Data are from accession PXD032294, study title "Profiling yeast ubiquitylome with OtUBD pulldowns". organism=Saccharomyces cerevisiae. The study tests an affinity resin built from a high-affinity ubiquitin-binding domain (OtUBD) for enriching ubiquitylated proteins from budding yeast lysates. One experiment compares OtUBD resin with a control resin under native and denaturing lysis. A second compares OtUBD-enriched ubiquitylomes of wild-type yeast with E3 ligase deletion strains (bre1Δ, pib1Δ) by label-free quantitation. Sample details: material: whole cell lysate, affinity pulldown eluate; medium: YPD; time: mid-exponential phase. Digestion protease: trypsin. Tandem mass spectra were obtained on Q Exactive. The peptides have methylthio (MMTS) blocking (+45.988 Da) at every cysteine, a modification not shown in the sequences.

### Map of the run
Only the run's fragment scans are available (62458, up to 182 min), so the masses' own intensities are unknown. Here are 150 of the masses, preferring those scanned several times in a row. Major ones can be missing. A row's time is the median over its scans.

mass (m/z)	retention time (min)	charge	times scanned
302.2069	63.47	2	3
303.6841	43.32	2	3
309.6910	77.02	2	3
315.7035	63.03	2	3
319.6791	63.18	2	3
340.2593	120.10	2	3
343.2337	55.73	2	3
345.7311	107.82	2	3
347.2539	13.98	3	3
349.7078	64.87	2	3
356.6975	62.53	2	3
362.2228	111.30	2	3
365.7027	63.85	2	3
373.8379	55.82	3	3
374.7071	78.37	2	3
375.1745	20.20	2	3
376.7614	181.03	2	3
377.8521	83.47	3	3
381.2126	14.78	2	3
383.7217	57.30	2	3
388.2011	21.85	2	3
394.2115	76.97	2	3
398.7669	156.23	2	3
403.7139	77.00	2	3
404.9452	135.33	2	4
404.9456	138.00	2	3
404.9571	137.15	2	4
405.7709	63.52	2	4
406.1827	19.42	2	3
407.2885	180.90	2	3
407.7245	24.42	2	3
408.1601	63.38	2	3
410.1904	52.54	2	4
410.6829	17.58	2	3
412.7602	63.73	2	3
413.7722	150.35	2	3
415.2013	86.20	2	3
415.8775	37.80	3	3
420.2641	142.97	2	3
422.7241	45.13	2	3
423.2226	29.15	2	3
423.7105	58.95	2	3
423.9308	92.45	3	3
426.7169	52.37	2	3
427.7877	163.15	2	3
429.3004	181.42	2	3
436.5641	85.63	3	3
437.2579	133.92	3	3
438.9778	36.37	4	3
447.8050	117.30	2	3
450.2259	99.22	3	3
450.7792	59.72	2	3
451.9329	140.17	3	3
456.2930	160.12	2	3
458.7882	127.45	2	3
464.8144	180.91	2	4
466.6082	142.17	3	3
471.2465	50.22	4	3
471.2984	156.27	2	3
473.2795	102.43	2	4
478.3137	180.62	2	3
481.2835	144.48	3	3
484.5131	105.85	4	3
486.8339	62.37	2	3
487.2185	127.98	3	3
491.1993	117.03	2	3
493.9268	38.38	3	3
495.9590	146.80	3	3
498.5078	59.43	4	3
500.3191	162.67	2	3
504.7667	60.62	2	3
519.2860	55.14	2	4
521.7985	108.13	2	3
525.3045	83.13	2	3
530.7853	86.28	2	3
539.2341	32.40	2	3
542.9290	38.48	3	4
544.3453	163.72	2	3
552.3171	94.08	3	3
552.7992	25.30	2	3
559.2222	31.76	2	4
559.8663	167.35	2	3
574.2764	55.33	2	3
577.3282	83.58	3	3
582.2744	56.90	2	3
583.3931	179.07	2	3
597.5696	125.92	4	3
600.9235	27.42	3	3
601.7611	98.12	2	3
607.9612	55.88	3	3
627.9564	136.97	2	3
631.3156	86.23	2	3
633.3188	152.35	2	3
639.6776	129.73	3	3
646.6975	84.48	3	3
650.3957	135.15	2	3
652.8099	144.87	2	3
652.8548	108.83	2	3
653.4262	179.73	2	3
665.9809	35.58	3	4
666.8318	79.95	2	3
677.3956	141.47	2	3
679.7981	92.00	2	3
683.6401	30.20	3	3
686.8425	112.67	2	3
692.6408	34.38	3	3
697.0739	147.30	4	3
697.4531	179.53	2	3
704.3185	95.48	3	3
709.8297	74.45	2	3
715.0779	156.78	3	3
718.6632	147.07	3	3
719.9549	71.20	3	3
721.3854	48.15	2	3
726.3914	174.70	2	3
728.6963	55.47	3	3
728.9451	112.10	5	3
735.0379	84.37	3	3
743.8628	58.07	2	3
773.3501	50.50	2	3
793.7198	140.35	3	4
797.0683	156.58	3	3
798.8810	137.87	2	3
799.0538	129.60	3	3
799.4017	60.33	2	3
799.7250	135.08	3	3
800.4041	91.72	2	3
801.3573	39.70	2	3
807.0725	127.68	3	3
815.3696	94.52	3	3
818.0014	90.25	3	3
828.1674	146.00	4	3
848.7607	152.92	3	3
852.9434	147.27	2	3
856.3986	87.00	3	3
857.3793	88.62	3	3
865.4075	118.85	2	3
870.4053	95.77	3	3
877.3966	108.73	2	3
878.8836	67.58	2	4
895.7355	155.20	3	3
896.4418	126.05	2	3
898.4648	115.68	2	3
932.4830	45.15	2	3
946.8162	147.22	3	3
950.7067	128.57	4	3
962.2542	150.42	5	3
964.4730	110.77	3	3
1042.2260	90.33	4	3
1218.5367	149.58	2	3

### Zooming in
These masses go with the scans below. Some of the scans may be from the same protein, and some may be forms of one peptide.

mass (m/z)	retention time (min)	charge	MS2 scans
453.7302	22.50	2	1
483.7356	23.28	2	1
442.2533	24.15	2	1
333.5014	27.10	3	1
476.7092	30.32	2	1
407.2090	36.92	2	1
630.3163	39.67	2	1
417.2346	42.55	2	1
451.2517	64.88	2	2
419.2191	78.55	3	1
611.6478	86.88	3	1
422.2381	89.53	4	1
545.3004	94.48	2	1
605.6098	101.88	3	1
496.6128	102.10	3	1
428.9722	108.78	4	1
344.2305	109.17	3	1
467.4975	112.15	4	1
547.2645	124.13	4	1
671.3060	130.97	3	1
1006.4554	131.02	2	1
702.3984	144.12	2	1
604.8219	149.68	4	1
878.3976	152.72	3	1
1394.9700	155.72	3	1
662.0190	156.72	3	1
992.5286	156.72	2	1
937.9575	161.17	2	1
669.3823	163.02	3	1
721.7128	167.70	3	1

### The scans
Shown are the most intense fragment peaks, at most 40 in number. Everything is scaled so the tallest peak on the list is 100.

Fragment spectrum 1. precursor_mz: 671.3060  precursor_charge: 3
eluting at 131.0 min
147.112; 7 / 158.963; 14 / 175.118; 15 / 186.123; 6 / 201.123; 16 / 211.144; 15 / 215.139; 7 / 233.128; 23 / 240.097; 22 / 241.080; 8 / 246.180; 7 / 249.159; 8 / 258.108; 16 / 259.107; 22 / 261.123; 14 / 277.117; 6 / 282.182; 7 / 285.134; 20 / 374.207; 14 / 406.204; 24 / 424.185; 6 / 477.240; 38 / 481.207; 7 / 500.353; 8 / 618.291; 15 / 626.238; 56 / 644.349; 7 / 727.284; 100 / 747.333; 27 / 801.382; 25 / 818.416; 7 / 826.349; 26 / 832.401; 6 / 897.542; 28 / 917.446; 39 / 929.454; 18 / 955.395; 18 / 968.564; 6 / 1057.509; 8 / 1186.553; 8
Marked peaks: y1 +R (175.118); y4 +SSG (406.204); y5 +A (477.240); y6 +C (626.238); y7 +T (727.284); y8 +V (826.349); y9 +E (955.395); b2 +LP (211.144); b3 +A (282.182); b8 (929.454); b9 +Q (1057.509); b10 +E (1186.553); int(VT) (201.123); int(EQ-18) (240.097); int(EQ) (258.108); int(FE-18) (259.107); int(FE) (277.117)
Leading candidate: LPAWGFEQQEVTCASSGR
Probability correct: 99%
Runners-up: none found
From: Dolichyl-phosphate-mannose--protein mannosyltransferase 1 (PMT1, P33775)

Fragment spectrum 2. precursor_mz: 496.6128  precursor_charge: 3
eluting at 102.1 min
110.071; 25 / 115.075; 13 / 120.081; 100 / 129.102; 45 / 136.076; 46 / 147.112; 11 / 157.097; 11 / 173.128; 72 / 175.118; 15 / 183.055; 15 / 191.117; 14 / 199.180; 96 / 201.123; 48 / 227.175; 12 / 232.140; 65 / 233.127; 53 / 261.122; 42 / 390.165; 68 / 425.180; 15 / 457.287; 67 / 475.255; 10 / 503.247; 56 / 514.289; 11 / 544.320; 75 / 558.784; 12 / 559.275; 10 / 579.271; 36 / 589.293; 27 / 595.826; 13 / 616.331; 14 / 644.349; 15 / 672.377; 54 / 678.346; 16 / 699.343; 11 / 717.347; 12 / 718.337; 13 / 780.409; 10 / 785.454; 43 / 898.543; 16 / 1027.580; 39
Marked peaks: y1 +K (147.112); y4 +PGR (457.287); y5 +S (544.320); y6 +Q (672.377); y7 +L (785.454); y8 +I (898.543); y9 +E (1027.580); y9^2 (514.289); y10^2 +Y (595.826); y11^2 +P (644.349); b2 +LS (201.123); y1-18 (129.102); a2 (173.128); int(PYE) (390.165); int(PYEI) (503.247); int(PYEIL) (616.331); imm(Y) (136.076)
Leading candidate: LSPYEILQSPGRK
Probability correct: 99%
Runners-up: none found
From: Protein DOA1 (DOA1, P36037)

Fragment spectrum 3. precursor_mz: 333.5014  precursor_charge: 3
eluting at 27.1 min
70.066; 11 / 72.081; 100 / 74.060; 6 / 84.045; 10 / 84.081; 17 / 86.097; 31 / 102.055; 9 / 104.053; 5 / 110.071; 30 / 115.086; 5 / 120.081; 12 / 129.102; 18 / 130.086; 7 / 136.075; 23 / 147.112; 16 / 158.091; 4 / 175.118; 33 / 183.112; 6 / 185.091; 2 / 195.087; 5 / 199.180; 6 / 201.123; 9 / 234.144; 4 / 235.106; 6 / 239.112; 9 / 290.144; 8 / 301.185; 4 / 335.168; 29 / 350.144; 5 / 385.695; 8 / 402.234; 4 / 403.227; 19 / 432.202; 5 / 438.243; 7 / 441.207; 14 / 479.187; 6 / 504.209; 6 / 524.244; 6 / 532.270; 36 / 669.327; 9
Marked peaks: y1 +R (175.118); y2 +D (290.144); y3 +I (403.227); y4 +E (532.270); y5 +H (669.327); y5^2 (335.168); y6^2 +T (385.695); y1-17 (158.091); y7-18^2 (441.207); a2 (201.123); int(TH) (239.112); imm(V) (72.081); imm(T) (74.060); imm(E-18) (84.045); imm(L/I) (86.097); imm(E) (102.055); imm(H) (110.071)
Leading candidate: VETHEIDR
Probability correct: 99%
Runners-up: none found
From: 2-(3-amino-3-carboxypropyl)histidine synthase subunit 2 (DPH2, P32461)

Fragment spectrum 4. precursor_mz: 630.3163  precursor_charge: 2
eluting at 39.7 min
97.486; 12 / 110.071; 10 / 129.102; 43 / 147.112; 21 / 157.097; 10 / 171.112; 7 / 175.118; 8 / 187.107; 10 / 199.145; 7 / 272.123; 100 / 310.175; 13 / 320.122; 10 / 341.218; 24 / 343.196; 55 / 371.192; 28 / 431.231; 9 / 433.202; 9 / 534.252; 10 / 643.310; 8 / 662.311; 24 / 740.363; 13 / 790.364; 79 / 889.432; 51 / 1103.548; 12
Marked peaks: y1 +K (147.112); y4 +GND (433.202); y5 +T (534.252); y7 +GA (662.311); y9 +GA (790.364); y10 +V (889.432); y12 +DV (1103.548); b2 +VG (157.097); b3 +D (272.123); b4 +V (371.192); a2 (129.102); a4 (343.196); int(VV) (199.145)
Leading candidate: VGDVVGAGATGNDK
Probability correct: 99%
Runners-up: none found
From: Protein DOA1 (DOA1, P36037)

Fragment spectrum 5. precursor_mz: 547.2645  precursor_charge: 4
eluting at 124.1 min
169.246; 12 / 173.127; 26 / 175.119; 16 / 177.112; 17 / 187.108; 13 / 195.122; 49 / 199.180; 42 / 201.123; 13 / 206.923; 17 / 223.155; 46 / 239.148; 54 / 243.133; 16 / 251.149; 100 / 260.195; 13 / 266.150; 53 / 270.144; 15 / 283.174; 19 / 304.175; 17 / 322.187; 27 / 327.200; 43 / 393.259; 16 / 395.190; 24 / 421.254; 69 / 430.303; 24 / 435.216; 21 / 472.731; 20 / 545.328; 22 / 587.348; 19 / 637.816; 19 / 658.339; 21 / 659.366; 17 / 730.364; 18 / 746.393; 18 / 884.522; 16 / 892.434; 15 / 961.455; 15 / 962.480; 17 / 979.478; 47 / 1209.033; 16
Marked peaks: y2 +IK (260.195); y4 +GL (430.303); y5 +D (545.328); y6 +N (659.366); y7 +S (746.393); b2 +HL (251.149); b3 +A (322.187); b4 +V (421.254); b9^2 (472.731); b3-18 (304.175); a2 (223.155); a4 (393.259)
Leading candidate: HLAVVDDGHFISCSNDGLIK
Probability correct: 90%
Runners-up: none found
From: Protein DOA1 (DOA1, P36037)

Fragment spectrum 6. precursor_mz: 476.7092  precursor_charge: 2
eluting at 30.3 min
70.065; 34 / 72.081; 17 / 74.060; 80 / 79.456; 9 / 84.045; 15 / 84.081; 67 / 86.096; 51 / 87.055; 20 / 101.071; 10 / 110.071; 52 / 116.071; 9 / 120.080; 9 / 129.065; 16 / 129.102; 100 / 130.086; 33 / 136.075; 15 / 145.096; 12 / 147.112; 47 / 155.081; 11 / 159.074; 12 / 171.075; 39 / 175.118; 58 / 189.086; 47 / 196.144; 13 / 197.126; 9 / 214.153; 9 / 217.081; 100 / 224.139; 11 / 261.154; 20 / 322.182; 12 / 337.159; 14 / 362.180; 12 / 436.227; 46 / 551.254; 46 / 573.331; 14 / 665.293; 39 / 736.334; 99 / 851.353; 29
Marked peaks: y1 +R (175.118); y2 +F (322.182); y3 +N (436.227); y4 +D (551.254); y5 +N (665.293); y6 +A (736.334); y7 +D (851.353); b2 +TD (217.081); a1 (74.060); a2 (189.086); imm(N) (87.055); imm(F) (120.080)
Leading candidate: TDANDNFR
Probability correct: 99%
Runners-up: none found
From: Chitin synthase 3 complex protein CSI2 (CSI2, Q08054)

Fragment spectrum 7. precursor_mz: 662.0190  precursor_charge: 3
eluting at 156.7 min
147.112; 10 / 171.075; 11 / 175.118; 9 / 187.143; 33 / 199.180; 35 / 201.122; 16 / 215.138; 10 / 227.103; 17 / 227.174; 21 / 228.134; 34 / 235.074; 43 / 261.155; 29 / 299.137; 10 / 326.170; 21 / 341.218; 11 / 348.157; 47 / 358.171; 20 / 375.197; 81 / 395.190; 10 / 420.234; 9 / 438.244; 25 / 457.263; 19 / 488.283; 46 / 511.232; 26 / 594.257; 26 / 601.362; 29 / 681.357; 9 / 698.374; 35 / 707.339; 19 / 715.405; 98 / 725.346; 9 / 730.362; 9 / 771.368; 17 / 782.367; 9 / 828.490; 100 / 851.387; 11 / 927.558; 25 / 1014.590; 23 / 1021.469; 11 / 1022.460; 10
Marked peaks: y1 +K (147.112); y2 +N (261.155); y3 +N (375.197); y4 +L (488.283); y5 +L (601.362); y6 +N (715.405); y7 +L (828.490); y8 +V (927.558); y9 +S (1014.590); b2 +M[Oxidation]S (235.074); b3 +L (348.157); b6 +YTL (725.346); b7 +G (782.367); y3-17 (358.171); y6-17 (698.374); b2-64 (171.075); b5-18 (594.257); b6-18 (707.339); b8-18 (851.387); int(TL-28) (187.143); int(LL-28) (199.180); int(SL) (201.122); int(TL) (215.138); int(LL) (227.174); int(LN) (228.134); int(LNL) (341.218)
Leading candidate: M[Oxidation]SLYTLGSTSVLNLLNNK
Probability correct: 99%
Runners-up: none found
From: Chitin synthase 3 complex protein CSI2 (CSI2, Q08054)

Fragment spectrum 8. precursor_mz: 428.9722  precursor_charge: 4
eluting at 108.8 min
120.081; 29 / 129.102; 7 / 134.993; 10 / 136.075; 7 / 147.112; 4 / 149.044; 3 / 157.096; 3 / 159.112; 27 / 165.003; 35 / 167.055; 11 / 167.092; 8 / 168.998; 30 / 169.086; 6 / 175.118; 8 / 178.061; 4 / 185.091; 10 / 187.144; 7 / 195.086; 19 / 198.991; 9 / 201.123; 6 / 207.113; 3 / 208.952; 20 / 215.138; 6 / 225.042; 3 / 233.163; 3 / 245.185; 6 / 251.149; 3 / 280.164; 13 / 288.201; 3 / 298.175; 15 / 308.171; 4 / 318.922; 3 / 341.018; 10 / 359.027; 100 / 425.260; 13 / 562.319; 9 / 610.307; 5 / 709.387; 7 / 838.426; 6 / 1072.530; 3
Marked peaks: y1 +R (175.118); y2 +I (288.201); y3 +H (425.260); y4 +H (562.319); y5 +F (709.387); y6 +E (838.426); y8 +SF (1072.530); y9^2 +F (610.307); a2 (159.112); int(GHL) (308.171); imm(F) (120.081)
Leading candidate: SVGHLFSFEFHHIR
Probability correct: 99%
Runners-up: none found
From: tRNA (adenine(58)-N(1))-methyltransferase catalytic subunit TRM61 (GCD14, P46959)

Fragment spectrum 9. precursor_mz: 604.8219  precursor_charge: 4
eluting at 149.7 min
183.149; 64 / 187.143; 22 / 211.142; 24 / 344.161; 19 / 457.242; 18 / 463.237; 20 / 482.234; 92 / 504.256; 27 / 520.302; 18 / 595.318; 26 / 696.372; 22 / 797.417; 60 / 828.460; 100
Marked peaks: y4 (482.234); y5 +L (595.318); y6 +T (696.372); b7 (797.417); b2-17 (211.142)
Leading candidate: VKGIDFHPTEPWVLTTLYSGR
Probability correct: 60%
Runners-up: none found
From: Coatomer subunit beta' (SEC27, P41811), if the peptide is right

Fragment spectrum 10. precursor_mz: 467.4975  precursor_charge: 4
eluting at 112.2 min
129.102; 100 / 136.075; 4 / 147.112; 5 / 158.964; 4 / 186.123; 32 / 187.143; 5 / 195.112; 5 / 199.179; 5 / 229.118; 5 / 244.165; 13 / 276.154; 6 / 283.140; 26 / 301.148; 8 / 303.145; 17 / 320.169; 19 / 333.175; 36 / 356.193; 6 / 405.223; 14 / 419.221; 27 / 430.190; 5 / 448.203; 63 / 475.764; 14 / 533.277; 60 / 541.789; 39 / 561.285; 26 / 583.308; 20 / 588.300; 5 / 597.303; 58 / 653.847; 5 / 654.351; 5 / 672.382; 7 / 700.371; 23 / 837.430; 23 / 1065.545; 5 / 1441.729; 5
Marked peaks: y2 +KE (276.154); y3 +G (333.175); y4 +D (448.203); y5 +L (561.285); b2 +YR (320.169); b6 (700.371); b7 +H (837.430); b7^2 (419.221); b8^2 +L (475.764); b9 +D (1065.545); b9^2 (533.277); b10^2 +Q (597.303); b11^2 +L (653.847); y4-18 (430.190); b2-17 (303.145); b10-18^2 (588.300); a6 (672.382); int(GK) (186.123); int(PP) (195.112); int(LD) (229.118); int(DGK) (301.148); imm(Y) (136.075); b11^2+i (654.351)
Leading candidate: YRPPSVHLDQLLDGKE
Probability correct: 99%
Runners-up: none found
From: Chitin synthase 3 complex protein CSI2 (CSI2, Q08054)

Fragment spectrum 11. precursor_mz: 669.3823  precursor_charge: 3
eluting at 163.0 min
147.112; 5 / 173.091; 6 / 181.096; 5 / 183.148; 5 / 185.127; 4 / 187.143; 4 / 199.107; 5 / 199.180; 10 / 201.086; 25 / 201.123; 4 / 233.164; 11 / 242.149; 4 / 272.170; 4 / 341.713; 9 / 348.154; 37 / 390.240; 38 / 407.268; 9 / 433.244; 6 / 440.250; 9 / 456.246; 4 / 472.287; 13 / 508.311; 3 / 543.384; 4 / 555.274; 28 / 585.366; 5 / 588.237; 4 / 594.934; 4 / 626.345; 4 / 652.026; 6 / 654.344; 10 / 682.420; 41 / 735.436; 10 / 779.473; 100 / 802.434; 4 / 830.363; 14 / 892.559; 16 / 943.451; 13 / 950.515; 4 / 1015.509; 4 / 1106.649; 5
Marked peaks: y2 +PR (272.170); y4 +SI (472.287); y5 +I (585.366); y6 +P (682.420); y6^2 (341.713); y7 +P (779.473); y7^2 (390.240); y8 +L (892.559); y10 +DV (1106.649); b2 +AE (201.086); b3 +F (348.154); b9 (1015.509); a2 (173.091); int(PT-18) (181.096); int(PT) (199.107); int(IS) (201.123); int(IQ) (242.149); int(PTIQ) (440.250); int(IQDV) (456.246); int(PPISI) (508.311); int(PTIQD) (555.274); int(PTIQDV) (654.344)
Leading candidate: AEFIPTIQDVLPPISIPR
Probability correct: 99%
Runners-up: none found
From: Mitochondrial Rho GTPase 1 (GEM1, P39722)
Another precursor seems to contribute: SYEHAIELISQGALSFLK/3 at m/z 669.36, with y1 (147.112); b5 (588.237); y7 (735.436); b7 (830.363); b8 (943.451)

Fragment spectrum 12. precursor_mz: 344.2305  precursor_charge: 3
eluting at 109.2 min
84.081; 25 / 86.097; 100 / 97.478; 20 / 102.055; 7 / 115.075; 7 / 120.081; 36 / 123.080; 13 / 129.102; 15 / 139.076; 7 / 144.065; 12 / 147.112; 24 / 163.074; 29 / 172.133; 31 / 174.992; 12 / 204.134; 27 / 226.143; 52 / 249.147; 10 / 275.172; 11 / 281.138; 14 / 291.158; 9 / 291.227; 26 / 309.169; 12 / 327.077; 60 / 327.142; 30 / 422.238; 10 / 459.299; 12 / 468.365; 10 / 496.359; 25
Marked peaks: y1 +K (147.112); y4 +GAF (422.238); y8^2 (459.299); b4 (496.359); y1-18 (129.102); a4 (468.365); imm(K-17) (84.081); imm(L/I) (86.097); imm(F) (120.081)
Leading candidate: LLRLIGAFK
Probability correct: 80%
Runners-up: none found
From: MIOREX complex component 12 (MRX12, P47084), if the peptide is right

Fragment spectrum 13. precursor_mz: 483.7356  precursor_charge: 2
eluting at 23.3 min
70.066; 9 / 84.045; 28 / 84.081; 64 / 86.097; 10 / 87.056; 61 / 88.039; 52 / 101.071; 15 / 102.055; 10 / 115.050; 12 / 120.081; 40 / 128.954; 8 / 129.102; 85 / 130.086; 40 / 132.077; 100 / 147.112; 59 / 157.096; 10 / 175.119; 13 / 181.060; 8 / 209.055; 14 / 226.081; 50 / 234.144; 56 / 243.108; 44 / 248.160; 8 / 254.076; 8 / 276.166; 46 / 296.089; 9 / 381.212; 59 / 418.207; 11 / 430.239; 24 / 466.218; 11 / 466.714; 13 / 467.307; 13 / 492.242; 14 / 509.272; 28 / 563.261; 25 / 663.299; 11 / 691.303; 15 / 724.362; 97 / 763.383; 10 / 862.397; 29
Marked peaks: y1 +K (147.112); y2 +S (234.144); y3 +F (381.212); y4 +Q (509.272); y6 +SQ (724.362); b2 +NQ (243.108); y1-18 (129.102); y1-17 (130.086); y4-17 (492.242); b2-17 (226.081); a1 (87.056); imm(Q-17) (84.045); imm(K-17) (84.081); imm(Q) (101.071); imm(F) (120.081)
Leading candidate: NQSQQFSK
Probability correct: 99%
Runners-up: none found
From: Ras-related protein RSR1 (RSR1, P13856)

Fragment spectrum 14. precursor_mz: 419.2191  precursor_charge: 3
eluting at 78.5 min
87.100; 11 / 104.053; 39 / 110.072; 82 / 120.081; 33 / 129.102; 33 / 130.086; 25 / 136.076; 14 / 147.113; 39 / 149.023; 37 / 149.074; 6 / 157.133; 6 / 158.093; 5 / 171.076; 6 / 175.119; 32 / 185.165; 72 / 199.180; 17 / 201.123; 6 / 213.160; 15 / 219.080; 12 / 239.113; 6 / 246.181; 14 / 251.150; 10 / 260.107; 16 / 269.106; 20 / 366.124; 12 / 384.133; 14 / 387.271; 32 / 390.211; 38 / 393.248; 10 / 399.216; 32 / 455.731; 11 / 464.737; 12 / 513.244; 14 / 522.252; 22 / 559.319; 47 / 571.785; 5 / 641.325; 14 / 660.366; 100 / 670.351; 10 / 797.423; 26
Marked peaks: y1 +R (175.119); y3 +VL (387.271); y5 +GD (559.319); y6 +T (660.366); y7 +H (797.423); y7^2 (399.216); y8^2 +M (464.737); y9^2 +D (522.252); y10^2 +V (571.785); b2 +LV (213.160); y1-17 (158.093); y7-18^2 (390.211); y8-18^2 (455.731); y9-18^2 (513.244); a2 (185.165); int(HT) (239.113); int(MH) (269.106); int(DMH) (384.133); imm(M) (104.053); imm(H) (110.072)
Leading candidate: LVDMHTGDVLR
Probability correct: 99%
Runners-up: none found
From: Protein DOA1 (DOA1, P36037)

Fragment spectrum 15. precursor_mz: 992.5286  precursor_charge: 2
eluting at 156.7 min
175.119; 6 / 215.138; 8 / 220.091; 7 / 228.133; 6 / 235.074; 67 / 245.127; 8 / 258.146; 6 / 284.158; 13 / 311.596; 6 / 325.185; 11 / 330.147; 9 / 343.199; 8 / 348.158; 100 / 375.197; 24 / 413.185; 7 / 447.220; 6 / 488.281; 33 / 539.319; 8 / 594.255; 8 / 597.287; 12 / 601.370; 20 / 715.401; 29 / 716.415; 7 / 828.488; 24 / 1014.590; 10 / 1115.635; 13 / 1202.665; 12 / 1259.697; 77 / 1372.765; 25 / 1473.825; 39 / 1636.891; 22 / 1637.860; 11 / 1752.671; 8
The same neutral mass as scan 7, at another charge and at about the same time. Recurring here: scan 7's b2, b3, y3, y4, y5, y6, y7 and y9.
Marked peaks: y3 +NNK (375.197); y4 +L (488.281); y5 +L (601.370); y6 +N (715.401); y7 +L (828.488); y9 +SV (1014.590); y10 +T (1115.635); y11 +S (1202.665); y12 +G (1259.697); y13 +L (1372.765); y14 +T (1473.825); y15 +Y (1636.891); b2 +M[Oxidation]S (235.074); b3 +L (348.158); b3-64 (284.158); b3-18 (330.147); b4-64 (447.220); b5-18 (594.255); int(TL) (215.138); int(LN) (228.133); int(LGS) (258.146)
Leading candidate: M[Oxidation]SLYTLGSTSVLNLLNNK
Probability correct: 99%
Runners-up: none found
From: Chitin synthase 3 complex protein CSI2 (CSI2, Q08054)

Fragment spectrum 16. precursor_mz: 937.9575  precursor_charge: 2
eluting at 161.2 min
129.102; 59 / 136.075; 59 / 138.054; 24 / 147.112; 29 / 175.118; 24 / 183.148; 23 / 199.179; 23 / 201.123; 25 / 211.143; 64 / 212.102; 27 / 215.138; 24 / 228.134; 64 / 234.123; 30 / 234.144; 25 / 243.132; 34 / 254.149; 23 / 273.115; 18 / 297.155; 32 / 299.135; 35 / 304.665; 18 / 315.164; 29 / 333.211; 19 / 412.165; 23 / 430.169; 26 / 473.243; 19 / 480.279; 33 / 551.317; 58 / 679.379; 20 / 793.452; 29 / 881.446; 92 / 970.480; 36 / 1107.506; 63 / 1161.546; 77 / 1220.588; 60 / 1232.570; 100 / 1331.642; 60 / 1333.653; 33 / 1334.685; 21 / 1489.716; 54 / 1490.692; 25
Marked peaks: y1 +K (147.112); y2 +S (234.144); y3 +V (333.211); y4 +F (480.279); y5 +A (551.317); y6 +Q (679.379); y10 (1161.546); y11 +A (1232.570); y12 +V (1331.642); y14 +SA (1489.716); b2 +LN (228.134); b3 +S (315.164); b5 +AS (473.243); y1-18 (129.102); b3-18 (297.155); imm(Y) (136.075)
Leading candidate: LNSASAVACGYLQAFVSK
Probability correct: 99%
Runners-up: none found
From: Mitochondrial outer membrane protein OM14 (OM14, P38325)

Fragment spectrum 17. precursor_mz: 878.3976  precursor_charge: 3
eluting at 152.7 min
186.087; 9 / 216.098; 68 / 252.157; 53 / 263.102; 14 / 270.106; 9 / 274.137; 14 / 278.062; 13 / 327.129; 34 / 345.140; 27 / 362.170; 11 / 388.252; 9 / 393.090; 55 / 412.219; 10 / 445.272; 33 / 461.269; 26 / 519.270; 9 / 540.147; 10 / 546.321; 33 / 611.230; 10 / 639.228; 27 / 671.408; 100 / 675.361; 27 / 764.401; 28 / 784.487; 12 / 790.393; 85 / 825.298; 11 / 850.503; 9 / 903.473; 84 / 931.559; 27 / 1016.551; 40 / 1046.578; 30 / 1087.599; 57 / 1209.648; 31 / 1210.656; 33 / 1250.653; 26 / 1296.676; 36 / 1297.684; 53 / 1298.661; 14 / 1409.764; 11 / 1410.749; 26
Marked peaks: y3 +QIK (388.252); y4 +G (445.272); y5 +T (546.321); y6 +E (675.361); y7 +D (790.393); y8 +I (903.473); y9 +L (1016.551); y10 +A (1087.599); y11 +Y (1250.653); b2 +CQ (278.062); b3 +D (393.090); b4 +F (540.147); b5 +V (639.228); b6 +W (825.298); a5 (611.230); int(GQ) (186.087); int(DF) (263.102); int(GPD) (270.106); int(DFV) (362.170); int(YALI) (461.269)
Leading candidate: CQDFVWGPDSNSYALIDETGQIK selected as M+1
Probability correct: 98%
Runners-up: none found
From: Coatomer subunit beta' (SEC27, P41811)

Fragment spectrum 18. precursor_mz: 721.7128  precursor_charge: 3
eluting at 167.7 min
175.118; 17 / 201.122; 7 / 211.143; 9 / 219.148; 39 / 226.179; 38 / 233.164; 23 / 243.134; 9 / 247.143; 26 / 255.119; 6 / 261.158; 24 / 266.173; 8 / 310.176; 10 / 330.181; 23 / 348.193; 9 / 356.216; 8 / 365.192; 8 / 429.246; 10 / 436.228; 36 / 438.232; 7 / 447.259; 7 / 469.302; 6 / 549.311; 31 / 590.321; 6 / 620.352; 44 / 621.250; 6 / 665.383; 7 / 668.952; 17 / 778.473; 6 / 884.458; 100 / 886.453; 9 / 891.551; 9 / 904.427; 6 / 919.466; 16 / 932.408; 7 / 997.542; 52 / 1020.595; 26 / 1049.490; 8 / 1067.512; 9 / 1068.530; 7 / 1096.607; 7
Marked peaks: y1 +R (175.118); y2 +W[Trp->Kynurenin] (365.192); y3 +A (436.228); y4 +L (549.311); y5 +A (620.352); y7 +YT (884.458); y8 +I (997.542); y9 +V (1096.607); b2 +FV (247.143); b3 +T (348.193); b4 +V (447.259); b9 (904.427); b10 +Y (1067.512); b3-18 (330.181); b4-18 (429.246); b10-18 (1049.490); a2 (219.148); int(VT) (201.122)
Leading candidate: FVTVVGDGEYVIYTALAW[Trp->Kynurenin]R
Probability correct: 90%
Runners-up: none found
From: Coatomer subunit beta' (SEC27, P41811)

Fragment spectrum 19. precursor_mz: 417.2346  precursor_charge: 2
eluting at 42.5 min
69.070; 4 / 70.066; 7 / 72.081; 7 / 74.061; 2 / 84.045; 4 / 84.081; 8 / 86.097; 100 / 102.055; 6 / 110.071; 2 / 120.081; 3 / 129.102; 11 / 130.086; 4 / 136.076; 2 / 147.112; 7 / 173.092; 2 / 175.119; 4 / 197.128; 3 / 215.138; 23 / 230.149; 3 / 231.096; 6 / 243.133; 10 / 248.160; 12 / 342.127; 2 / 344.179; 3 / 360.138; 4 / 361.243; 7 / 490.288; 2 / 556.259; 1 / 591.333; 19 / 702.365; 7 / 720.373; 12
Marked peaks: y1 +K (147.112); y2 +T (248.160); y3 +L (361.243); y4 +E (490.288); y5 +T (591.333); y6 +E (720.373); b2 +IE (243.133); b3 +T (344.179); y1-18 (129.102); y1-17 (130.086); y2-18 (230.149); y6-18 (702.365); a2 (215.138); int(ET) (231.096); int(ETE-18) (342.127); int(ETE) (360.138); imm(T) (74.061); imm(E-18) (84.045); imm(K-17) (84.081); imm(L/I) (86.097); imm(E) (102.055)
Leading candidate: IETELTK
Probability correct: 99%
Runners-up: none found
From: Protein BMH1 (BMH1, P29311) (or a close relative)

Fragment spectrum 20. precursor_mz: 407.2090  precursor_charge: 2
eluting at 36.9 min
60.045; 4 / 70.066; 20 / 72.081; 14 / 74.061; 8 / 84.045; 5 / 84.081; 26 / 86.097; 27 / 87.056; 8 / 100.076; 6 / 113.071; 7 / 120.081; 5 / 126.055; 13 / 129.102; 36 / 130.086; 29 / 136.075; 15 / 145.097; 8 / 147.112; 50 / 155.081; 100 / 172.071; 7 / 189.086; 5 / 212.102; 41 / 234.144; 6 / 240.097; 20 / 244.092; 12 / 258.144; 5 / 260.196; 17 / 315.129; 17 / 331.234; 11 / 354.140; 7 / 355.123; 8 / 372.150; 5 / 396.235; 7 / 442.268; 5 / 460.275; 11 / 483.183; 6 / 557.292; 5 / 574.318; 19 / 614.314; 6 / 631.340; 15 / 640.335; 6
Marked peaks: y1 +K (147.112); y2 +I (260.196); y3 +A (331.234); y4 +E (460.275); b3 +SHE (354.140); b4 +E (483.183); y1-18 (129.102); y1-17 (130.086); y4-18 (442.268); a1 (60.045); imm(E-18) (84.045); imm(K-17) (84.081); imm(L/I) (86.097)
Leading candidate: SHEEAIK
Probability correct: 95%
Runners-up: none found
From: Iron-sulfur assembly protein 1 (ISA1, Q07821)

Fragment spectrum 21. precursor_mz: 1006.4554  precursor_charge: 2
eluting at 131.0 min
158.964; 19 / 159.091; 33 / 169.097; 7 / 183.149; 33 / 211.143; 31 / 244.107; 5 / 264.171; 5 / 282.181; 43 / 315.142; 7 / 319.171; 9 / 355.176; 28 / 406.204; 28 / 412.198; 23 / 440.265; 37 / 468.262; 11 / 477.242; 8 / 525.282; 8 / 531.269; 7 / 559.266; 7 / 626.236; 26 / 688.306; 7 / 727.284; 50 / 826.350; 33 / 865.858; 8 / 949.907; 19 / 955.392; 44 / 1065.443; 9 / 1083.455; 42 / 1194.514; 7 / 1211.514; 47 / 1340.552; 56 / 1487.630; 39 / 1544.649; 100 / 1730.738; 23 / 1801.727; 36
The same neutral mass as scan 1, in a different charge state and at about the same time. Shared peaks include that scan's b2, b3, y4, y5, y6, y7, y8 and y9.
Marked peaks: y3 +SGR (319.171); y4 +S (406.204); y5 +A (477.242); y6 +C (626.236); y7 +T (727.284); y8 +V (826.350); y9 +E (955.392); y10 +Q (1083.455); y11 +Q (1211.514); y12 +E (1340.552); y13 +F (1487.630); y14 +G (1544.649); y15 +W (1730.738); y15^2 (865.858); y17^2 +PA (949.907); b2 +LP (211.143); b3 +A (282.181); b4 +W (468.262); b5 +G (525.282); y10-18 (1065.443); b3-18 (264.171); a2 (183.149); a4 (440.265); int(PA) (169.097); int(WG) (244.107); int(AWG) (315.142); int(PAW) (355.176); int(PAWG) (412.198); int(PAWGF) (559.266); int(PAWGFE) (688.306); imm(W) (159.091)
Leading candidate: LPAWGFEQQEVTCASSGR
Probability correct: 99%
Runners-up: none found
From: Dolichyl-phosphate-mannose--protein mannosyltransferase 1 (PMT1, P33775)

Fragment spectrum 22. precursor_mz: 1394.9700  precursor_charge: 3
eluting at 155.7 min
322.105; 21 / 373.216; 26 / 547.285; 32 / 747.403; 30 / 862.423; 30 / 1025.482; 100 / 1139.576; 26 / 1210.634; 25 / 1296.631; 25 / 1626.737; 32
Marked peaks: y3 +TPR (373.216); y5 +SS (547.285); y7 +SL (747.403); y8 +D (862.423); y9 +Y (1025.482); y12 +SAI (1296.631); y15 +SNE (1626.737); b3 +SSM[Oxidation] (322.105)
Leading candidate: SSM[Oxidation]FISPTEILQSDANNSNTWSQSNESAIYDSLSSTPR selected as M+2
Probability correct: 50%
Runners-up: none found
From: Chitin synthase 3 complex protein CSI2 (CSI2, Q08054), if the peptide is right

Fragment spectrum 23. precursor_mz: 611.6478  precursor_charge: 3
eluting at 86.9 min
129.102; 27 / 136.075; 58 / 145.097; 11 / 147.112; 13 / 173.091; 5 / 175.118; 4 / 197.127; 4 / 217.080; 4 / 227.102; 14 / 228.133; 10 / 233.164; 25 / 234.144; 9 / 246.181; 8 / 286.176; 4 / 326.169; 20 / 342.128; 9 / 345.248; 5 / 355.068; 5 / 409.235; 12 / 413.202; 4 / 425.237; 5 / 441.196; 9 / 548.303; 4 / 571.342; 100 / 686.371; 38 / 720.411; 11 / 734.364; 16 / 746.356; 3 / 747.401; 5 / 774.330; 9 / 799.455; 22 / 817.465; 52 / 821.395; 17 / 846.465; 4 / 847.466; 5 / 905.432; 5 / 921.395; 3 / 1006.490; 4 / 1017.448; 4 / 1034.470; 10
Marked peaks: y1 +K (147.112); y2 +V (246.181); y3 +V (345.248); y5 +PE (571.342); y5^2 (286.176); y6 +D (686.371); y7 +L (799.455); b6 (734.364); b8 +GN (905.432); b9 +E (1034.470); y1-18 (129.102); b9-17 (1017.448); a2 (233.164); int(DT) (217.080); int(PE) (227.102); int(LDP) (326.169); int(DPE) (342.128); int(PEVV) (425.237); int(DPEV) (441.196)
Leading candidate: IFKDTEGNELDPEVVK
Probability correct: 99%
Runners-up: none found
From: Dolichyl-phosphate-mannose--protein mannosyltransferase 1 (PMT1, P33775)

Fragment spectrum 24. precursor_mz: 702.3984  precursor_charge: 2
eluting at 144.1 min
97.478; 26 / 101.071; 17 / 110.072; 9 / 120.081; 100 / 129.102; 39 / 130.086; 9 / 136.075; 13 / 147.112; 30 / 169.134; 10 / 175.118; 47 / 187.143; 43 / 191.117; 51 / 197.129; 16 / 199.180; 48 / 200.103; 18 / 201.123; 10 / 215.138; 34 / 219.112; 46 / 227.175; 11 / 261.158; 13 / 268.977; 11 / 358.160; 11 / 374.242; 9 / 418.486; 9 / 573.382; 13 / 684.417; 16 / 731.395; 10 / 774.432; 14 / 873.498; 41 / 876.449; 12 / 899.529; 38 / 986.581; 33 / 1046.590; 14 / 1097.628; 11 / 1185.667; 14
Marked peaks: y1 +K (147.112); y7 (774.432); y8 +V (873.498); y9 +L (986.581); y11 +AQ (1185.667); b2 +AF (219.112); y1-18 (129.102); y1-17 (130.086); a2 (191.117); int(AQ) (200.103); int(TV) (201.123); imm(Q) (101.071); imm(F) (120.081)
Leading candidate: AFAQLVNTVLAEK
Probability correct: 90%
Runners-up: none found
From: Calcium/calmodulin-dependent protein kinase I (CMK1, P27466)

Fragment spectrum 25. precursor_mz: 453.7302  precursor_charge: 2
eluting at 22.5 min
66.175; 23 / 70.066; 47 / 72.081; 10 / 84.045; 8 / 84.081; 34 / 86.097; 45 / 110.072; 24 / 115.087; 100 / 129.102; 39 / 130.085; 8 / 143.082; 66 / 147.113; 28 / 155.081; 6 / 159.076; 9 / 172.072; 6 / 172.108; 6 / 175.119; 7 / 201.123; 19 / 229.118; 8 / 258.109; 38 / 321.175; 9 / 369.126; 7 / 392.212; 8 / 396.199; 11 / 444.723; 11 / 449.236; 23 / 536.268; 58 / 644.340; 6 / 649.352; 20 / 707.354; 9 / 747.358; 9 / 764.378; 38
Marked peaks: y1 +K (147.113); y4 +SNT (449.236); y5 +S (536.268); y6 +L (649.352); y7 +D (764.378); b2 +AA (143.082); b3 +D (258.109); y1-18 (129.102); y1-17 (130.085); y7-17 (747.358); a2 (115.087); precursor-18^2 (444.723); int(LS) (201.123); int(DL) (229.118); imm(K-17) (84.081); imm(L/I) (86.097)
Leading candidate: AADLSSNTK
Probability correct: 99%
Runners-up: none found
From: ATP synthase subunit J, mitochondrial (ATP18, P81450)

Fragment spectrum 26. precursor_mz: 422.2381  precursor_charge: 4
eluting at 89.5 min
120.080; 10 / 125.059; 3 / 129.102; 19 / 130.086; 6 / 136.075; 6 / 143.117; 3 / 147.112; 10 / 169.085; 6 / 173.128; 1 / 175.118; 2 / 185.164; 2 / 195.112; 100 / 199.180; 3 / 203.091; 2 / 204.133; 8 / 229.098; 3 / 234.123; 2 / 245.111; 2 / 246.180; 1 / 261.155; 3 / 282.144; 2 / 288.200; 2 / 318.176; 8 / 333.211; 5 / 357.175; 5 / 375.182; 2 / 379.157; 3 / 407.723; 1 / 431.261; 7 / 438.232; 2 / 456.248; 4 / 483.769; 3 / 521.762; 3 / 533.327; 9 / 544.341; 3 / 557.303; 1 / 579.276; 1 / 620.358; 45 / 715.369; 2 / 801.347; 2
Marked peaks: y1 +K (147.112); y2 +N (261.155); y3 +G (318.176); y4 +I (431.261); y5 +L (544.341); b6 (715.369); b7^2 +V (407.723); b8^2 +P (456.248); b9^2 +M (521.762); y1-18 (129.102); y1-17 (130.086)
Leading candidate: IKDSDRVPMVLIGNK selected as M+1
Probability correct: 90%
Runners-up: none found
From: Ras-related protein RSR1 (RSR1, P13856)

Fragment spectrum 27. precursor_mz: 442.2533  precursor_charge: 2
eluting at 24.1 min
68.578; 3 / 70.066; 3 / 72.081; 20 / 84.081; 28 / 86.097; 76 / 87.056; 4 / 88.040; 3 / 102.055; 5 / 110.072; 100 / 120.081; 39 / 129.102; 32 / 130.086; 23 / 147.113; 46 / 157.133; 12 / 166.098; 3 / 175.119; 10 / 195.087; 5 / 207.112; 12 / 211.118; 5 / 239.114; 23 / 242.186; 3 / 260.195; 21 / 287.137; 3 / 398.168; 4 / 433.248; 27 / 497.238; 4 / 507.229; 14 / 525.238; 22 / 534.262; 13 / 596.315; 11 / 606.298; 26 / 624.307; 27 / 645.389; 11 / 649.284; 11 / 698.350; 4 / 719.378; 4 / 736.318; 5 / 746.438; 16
Marked peaks: y1 +K (147.113); y2 +I (260.195); y7 (645.389); y8 +T (746.438); b2 +HT (239.114); b6 (525.238); b7 +V (624.307); y1-18 (129.102); y1-17 (130.086); y2-18 (242.186); b6-18 (507.229); b7-18 (606.298); b8-18 (719.378); a2 (211.118); a7 (596.315); precursor-18^2 (433.248); imm(V) (72.081); imm(K-17) (84.081); imm(L/I) (86.097); imm(H) (110.072)
Leading candidate: HTASGAVIK
Probability correct: 99%
Runners-up: none found
From: 2-(3-amino-3-carboxypropyl)histidine synthase subunit 2 (DPH2, P32461)

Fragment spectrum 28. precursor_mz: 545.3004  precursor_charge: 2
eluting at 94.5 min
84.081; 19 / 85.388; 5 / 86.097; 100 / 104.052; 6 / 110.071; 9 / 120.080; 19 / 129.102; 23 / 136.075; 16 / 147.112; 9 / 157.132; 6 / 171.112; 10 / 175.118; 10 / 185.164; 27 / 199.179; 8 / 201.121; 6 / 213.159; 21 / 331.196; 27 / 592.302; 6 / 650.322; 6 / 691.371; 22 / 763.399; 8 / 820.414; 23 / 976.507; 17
Marked peaks: y1 +K (147.112); y3 +PS (331.196); y5 +FN (592.302); y6 +V (691.371); y7 +E (820.414); y9 +GV (976.507); b2 +LG (171.112); y1-18 (129.102); imm(K-17) (84.081); imm(L/I) (86.097); imm(F) (120.080)
Leading candidate: LGVEVFNPSK
Probability correct: 99%
Runners-up: none found
From: (R,R)-butanediol dehydrogenase (BDH1, P39714)

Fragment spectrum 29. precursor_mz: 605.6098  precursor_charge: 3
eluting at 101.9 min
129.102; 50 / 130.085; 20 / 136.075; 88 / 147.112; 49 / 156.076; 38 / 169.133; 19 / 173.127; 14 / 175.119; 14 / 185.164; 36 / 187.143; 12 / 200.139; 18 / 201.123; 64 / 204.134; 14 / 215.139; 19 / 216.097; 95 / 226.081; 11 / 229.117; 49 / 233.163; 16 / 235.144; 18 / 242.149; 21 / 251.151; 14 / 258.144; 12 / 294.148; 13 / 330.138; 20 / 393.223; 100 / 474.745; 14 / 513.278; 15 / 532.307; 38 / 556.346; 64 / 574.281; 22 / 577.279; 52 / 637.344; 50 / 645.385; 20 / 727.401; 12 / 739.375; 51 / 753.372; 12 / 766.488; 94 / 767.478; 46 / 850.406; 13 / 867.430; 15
Marked peaks: y1 +K (147.112); y2 +M[Oxidation] (294.148); y4 +PW (577.279); b2 +HL (251.151); b4 +AA (393.223); b6 +PF (637.344); y1-18 (129.102); y1-17 (130.085); y4-64 (513.278)
Leading candidate: HLAAPFENDENPWM[Oxidation]K
Probability correct: 90%
Runners-up: none found
From: Protein ASG7 (ASG7, P46993)

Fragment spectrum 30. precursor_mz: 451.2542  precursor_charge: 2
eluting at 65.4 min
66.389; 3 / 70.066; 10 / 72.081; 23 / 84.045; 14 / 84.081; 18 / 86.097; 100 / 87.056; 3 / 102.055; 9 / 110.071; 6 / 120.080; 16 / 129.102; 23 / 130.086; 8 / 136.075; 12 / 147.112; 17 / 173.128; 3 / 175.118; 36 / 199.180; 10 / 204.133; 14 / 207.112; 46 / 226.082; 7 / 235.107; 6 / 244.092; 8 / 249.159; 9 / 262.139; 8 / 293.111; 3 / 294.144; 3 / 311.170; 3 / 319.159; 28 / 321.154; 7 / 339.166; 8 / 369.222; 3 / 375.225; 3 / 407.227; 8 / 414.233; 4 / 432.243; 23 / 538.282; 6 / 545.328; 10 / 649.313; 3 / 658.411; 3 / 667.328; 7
Marked peaks: y1 +K (147.112); y2 +G (204.133); y3 +N[Deamidated] (319.159); y4 +L (432.243); y5 +I (545.328); y6 +L (658.411); b2 +EN (244.092); y1-18 (129.102); y1-17 (130.086); y4-18 (414.233); b2-18 (226.082); b3-18 (339.166); a1 (102.055); imm(E-18) (84.045); imm(K-17) (84.081); imm(L/I) (86.097); imm(N) (87.056)
Leading candidate: ENLILN[Deamidated]GK
Probability correct: 99%
Runners-up: none found
From: Coatomer subunit beta' (SEC27, P41811)

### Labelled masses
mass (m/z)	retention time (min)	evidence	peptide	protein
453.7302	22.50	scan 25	AADLSSNTK	ATP18
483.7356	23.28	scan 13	NQSQQFSK	RSR1
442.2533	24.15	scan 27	HTASGAVIK	DPH2
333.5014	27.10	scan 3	VETHEIDR	DPH2
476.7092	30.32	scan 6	TDANDNFR	CSI2
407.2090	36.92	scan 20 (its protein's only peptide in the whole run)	SHEEAIK	ISA1 (rests on one peptide)
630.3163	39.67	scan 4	VGDVVGAGATGNDK	DOA1
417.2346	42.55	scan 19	IETELTK	BMH1 (or a close relative)
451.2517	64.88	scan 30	ENLILN[Deamidated]GK	SEC27
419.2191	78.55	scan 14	LVDMHTGDVLR	DOA1
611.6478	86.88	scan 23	IFKDTEGNELDPEVVK	PMT1
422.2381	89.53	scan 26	IKDSDRVPMVLIGNK selected as M+1	RSR1
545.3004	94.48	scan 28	LGVEVFNPSK	BDH1
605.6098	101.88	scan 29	HLAAPFENDENPWM[Oxidation]K	ASG7
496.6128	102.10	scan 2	LSPYEILQSPGRK	DOA1
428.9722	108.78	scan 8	SVGHLFSFEFHHIR	GCD14
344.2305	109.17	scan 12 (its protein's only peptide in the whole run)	LLRLIGAFK (uncertain)	MRX12, if the peptide is right (rests on one peptide)
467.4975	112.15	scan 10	YRPPSVHLDQLLDGKE	CSI2
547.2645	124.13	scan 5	HLAVVDDGHFISCSNDGLIK	DOA1
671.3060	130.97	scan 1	LPAWGFEQQEVTCASSGR	PMT1
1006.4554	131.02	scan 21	LPAWGFEQQEVTCASSGR	PMT1
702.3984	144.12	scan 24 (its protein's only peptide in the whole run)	AFAQLVNTVLAEK	CMK1 (rests on one peptide)
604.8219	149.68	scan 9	VKGIDFHPTEPWVLTTLYSGR (uncertain)	SEC27, if the peptide is right
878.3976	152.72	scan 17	CQDFVWGPDSNSYALIDETGQIK selected as M+1	SEC27
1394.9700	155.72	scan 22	SSM[Oxidation]FISPTEILQSDANNSNTWSQSNESAIYDSLSSTPR selected as M+2 (uncertain)	CSI2, if the peptide is right
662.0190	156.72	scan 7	M[Oxidation]SLYTLGSTSVLNLLNNK	CSI2
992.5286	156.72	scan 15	M[Oxidation]SLYTLGSTSVLNLLNNK	CSI2
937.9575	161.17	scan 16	LNSASAVACGYLQAFVSK	OM14
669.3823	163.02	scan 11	AEFIPTIQDVLPPISIPR	GEM1
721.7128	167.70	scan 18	FVTVVGDGEYVIYTALAW[Trp->Kynurenin]R	SEC27

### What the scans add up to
- Scans 1, 21 and 23: 2 peptides of Dolichyl-phosphate-mannose--protein mannosyltransferase 1 (PMT1, P33775). These scans cover residues 486-503 and 782-797 of its 817 residues.
- Scans 2, 4, 5 and 14: 4 peptides of Protein DOA1 (DOA1, P36037). These scans cover residues 184-214, 324-336 and 363-376 of its 715 residues.
- Scans 3 and 27: 2 peptides of 2-(3-amino-3-carboxypropyl)histidine synthase subunit 2 (DPH2, P32461). These scans cover residues 19-26 and 468-476 of its 534 residues.
- Scans 6, 7, 10 and 15: 3 peptides of Chitin synthase 3 complex protein CSI2 (CSI2, Q08054). These scans cover residues 216-241 and 326-341 of its 341 residues. Scan 22 may belong here too.
- Scans 13 and 26: 2 peptides of Ras-related protein RSR1 (RSR1, P13856). These scans cover residues 103-117 and 180-187 of its 272 residues.
- Scans 17, 18 and 30: 3 peptides of Coatomer subunit beta' (SEC27, P41811). These scans cover residues 370-388, 395-417 and 791-798 of its 889 residues. Scan 9 may belong here too.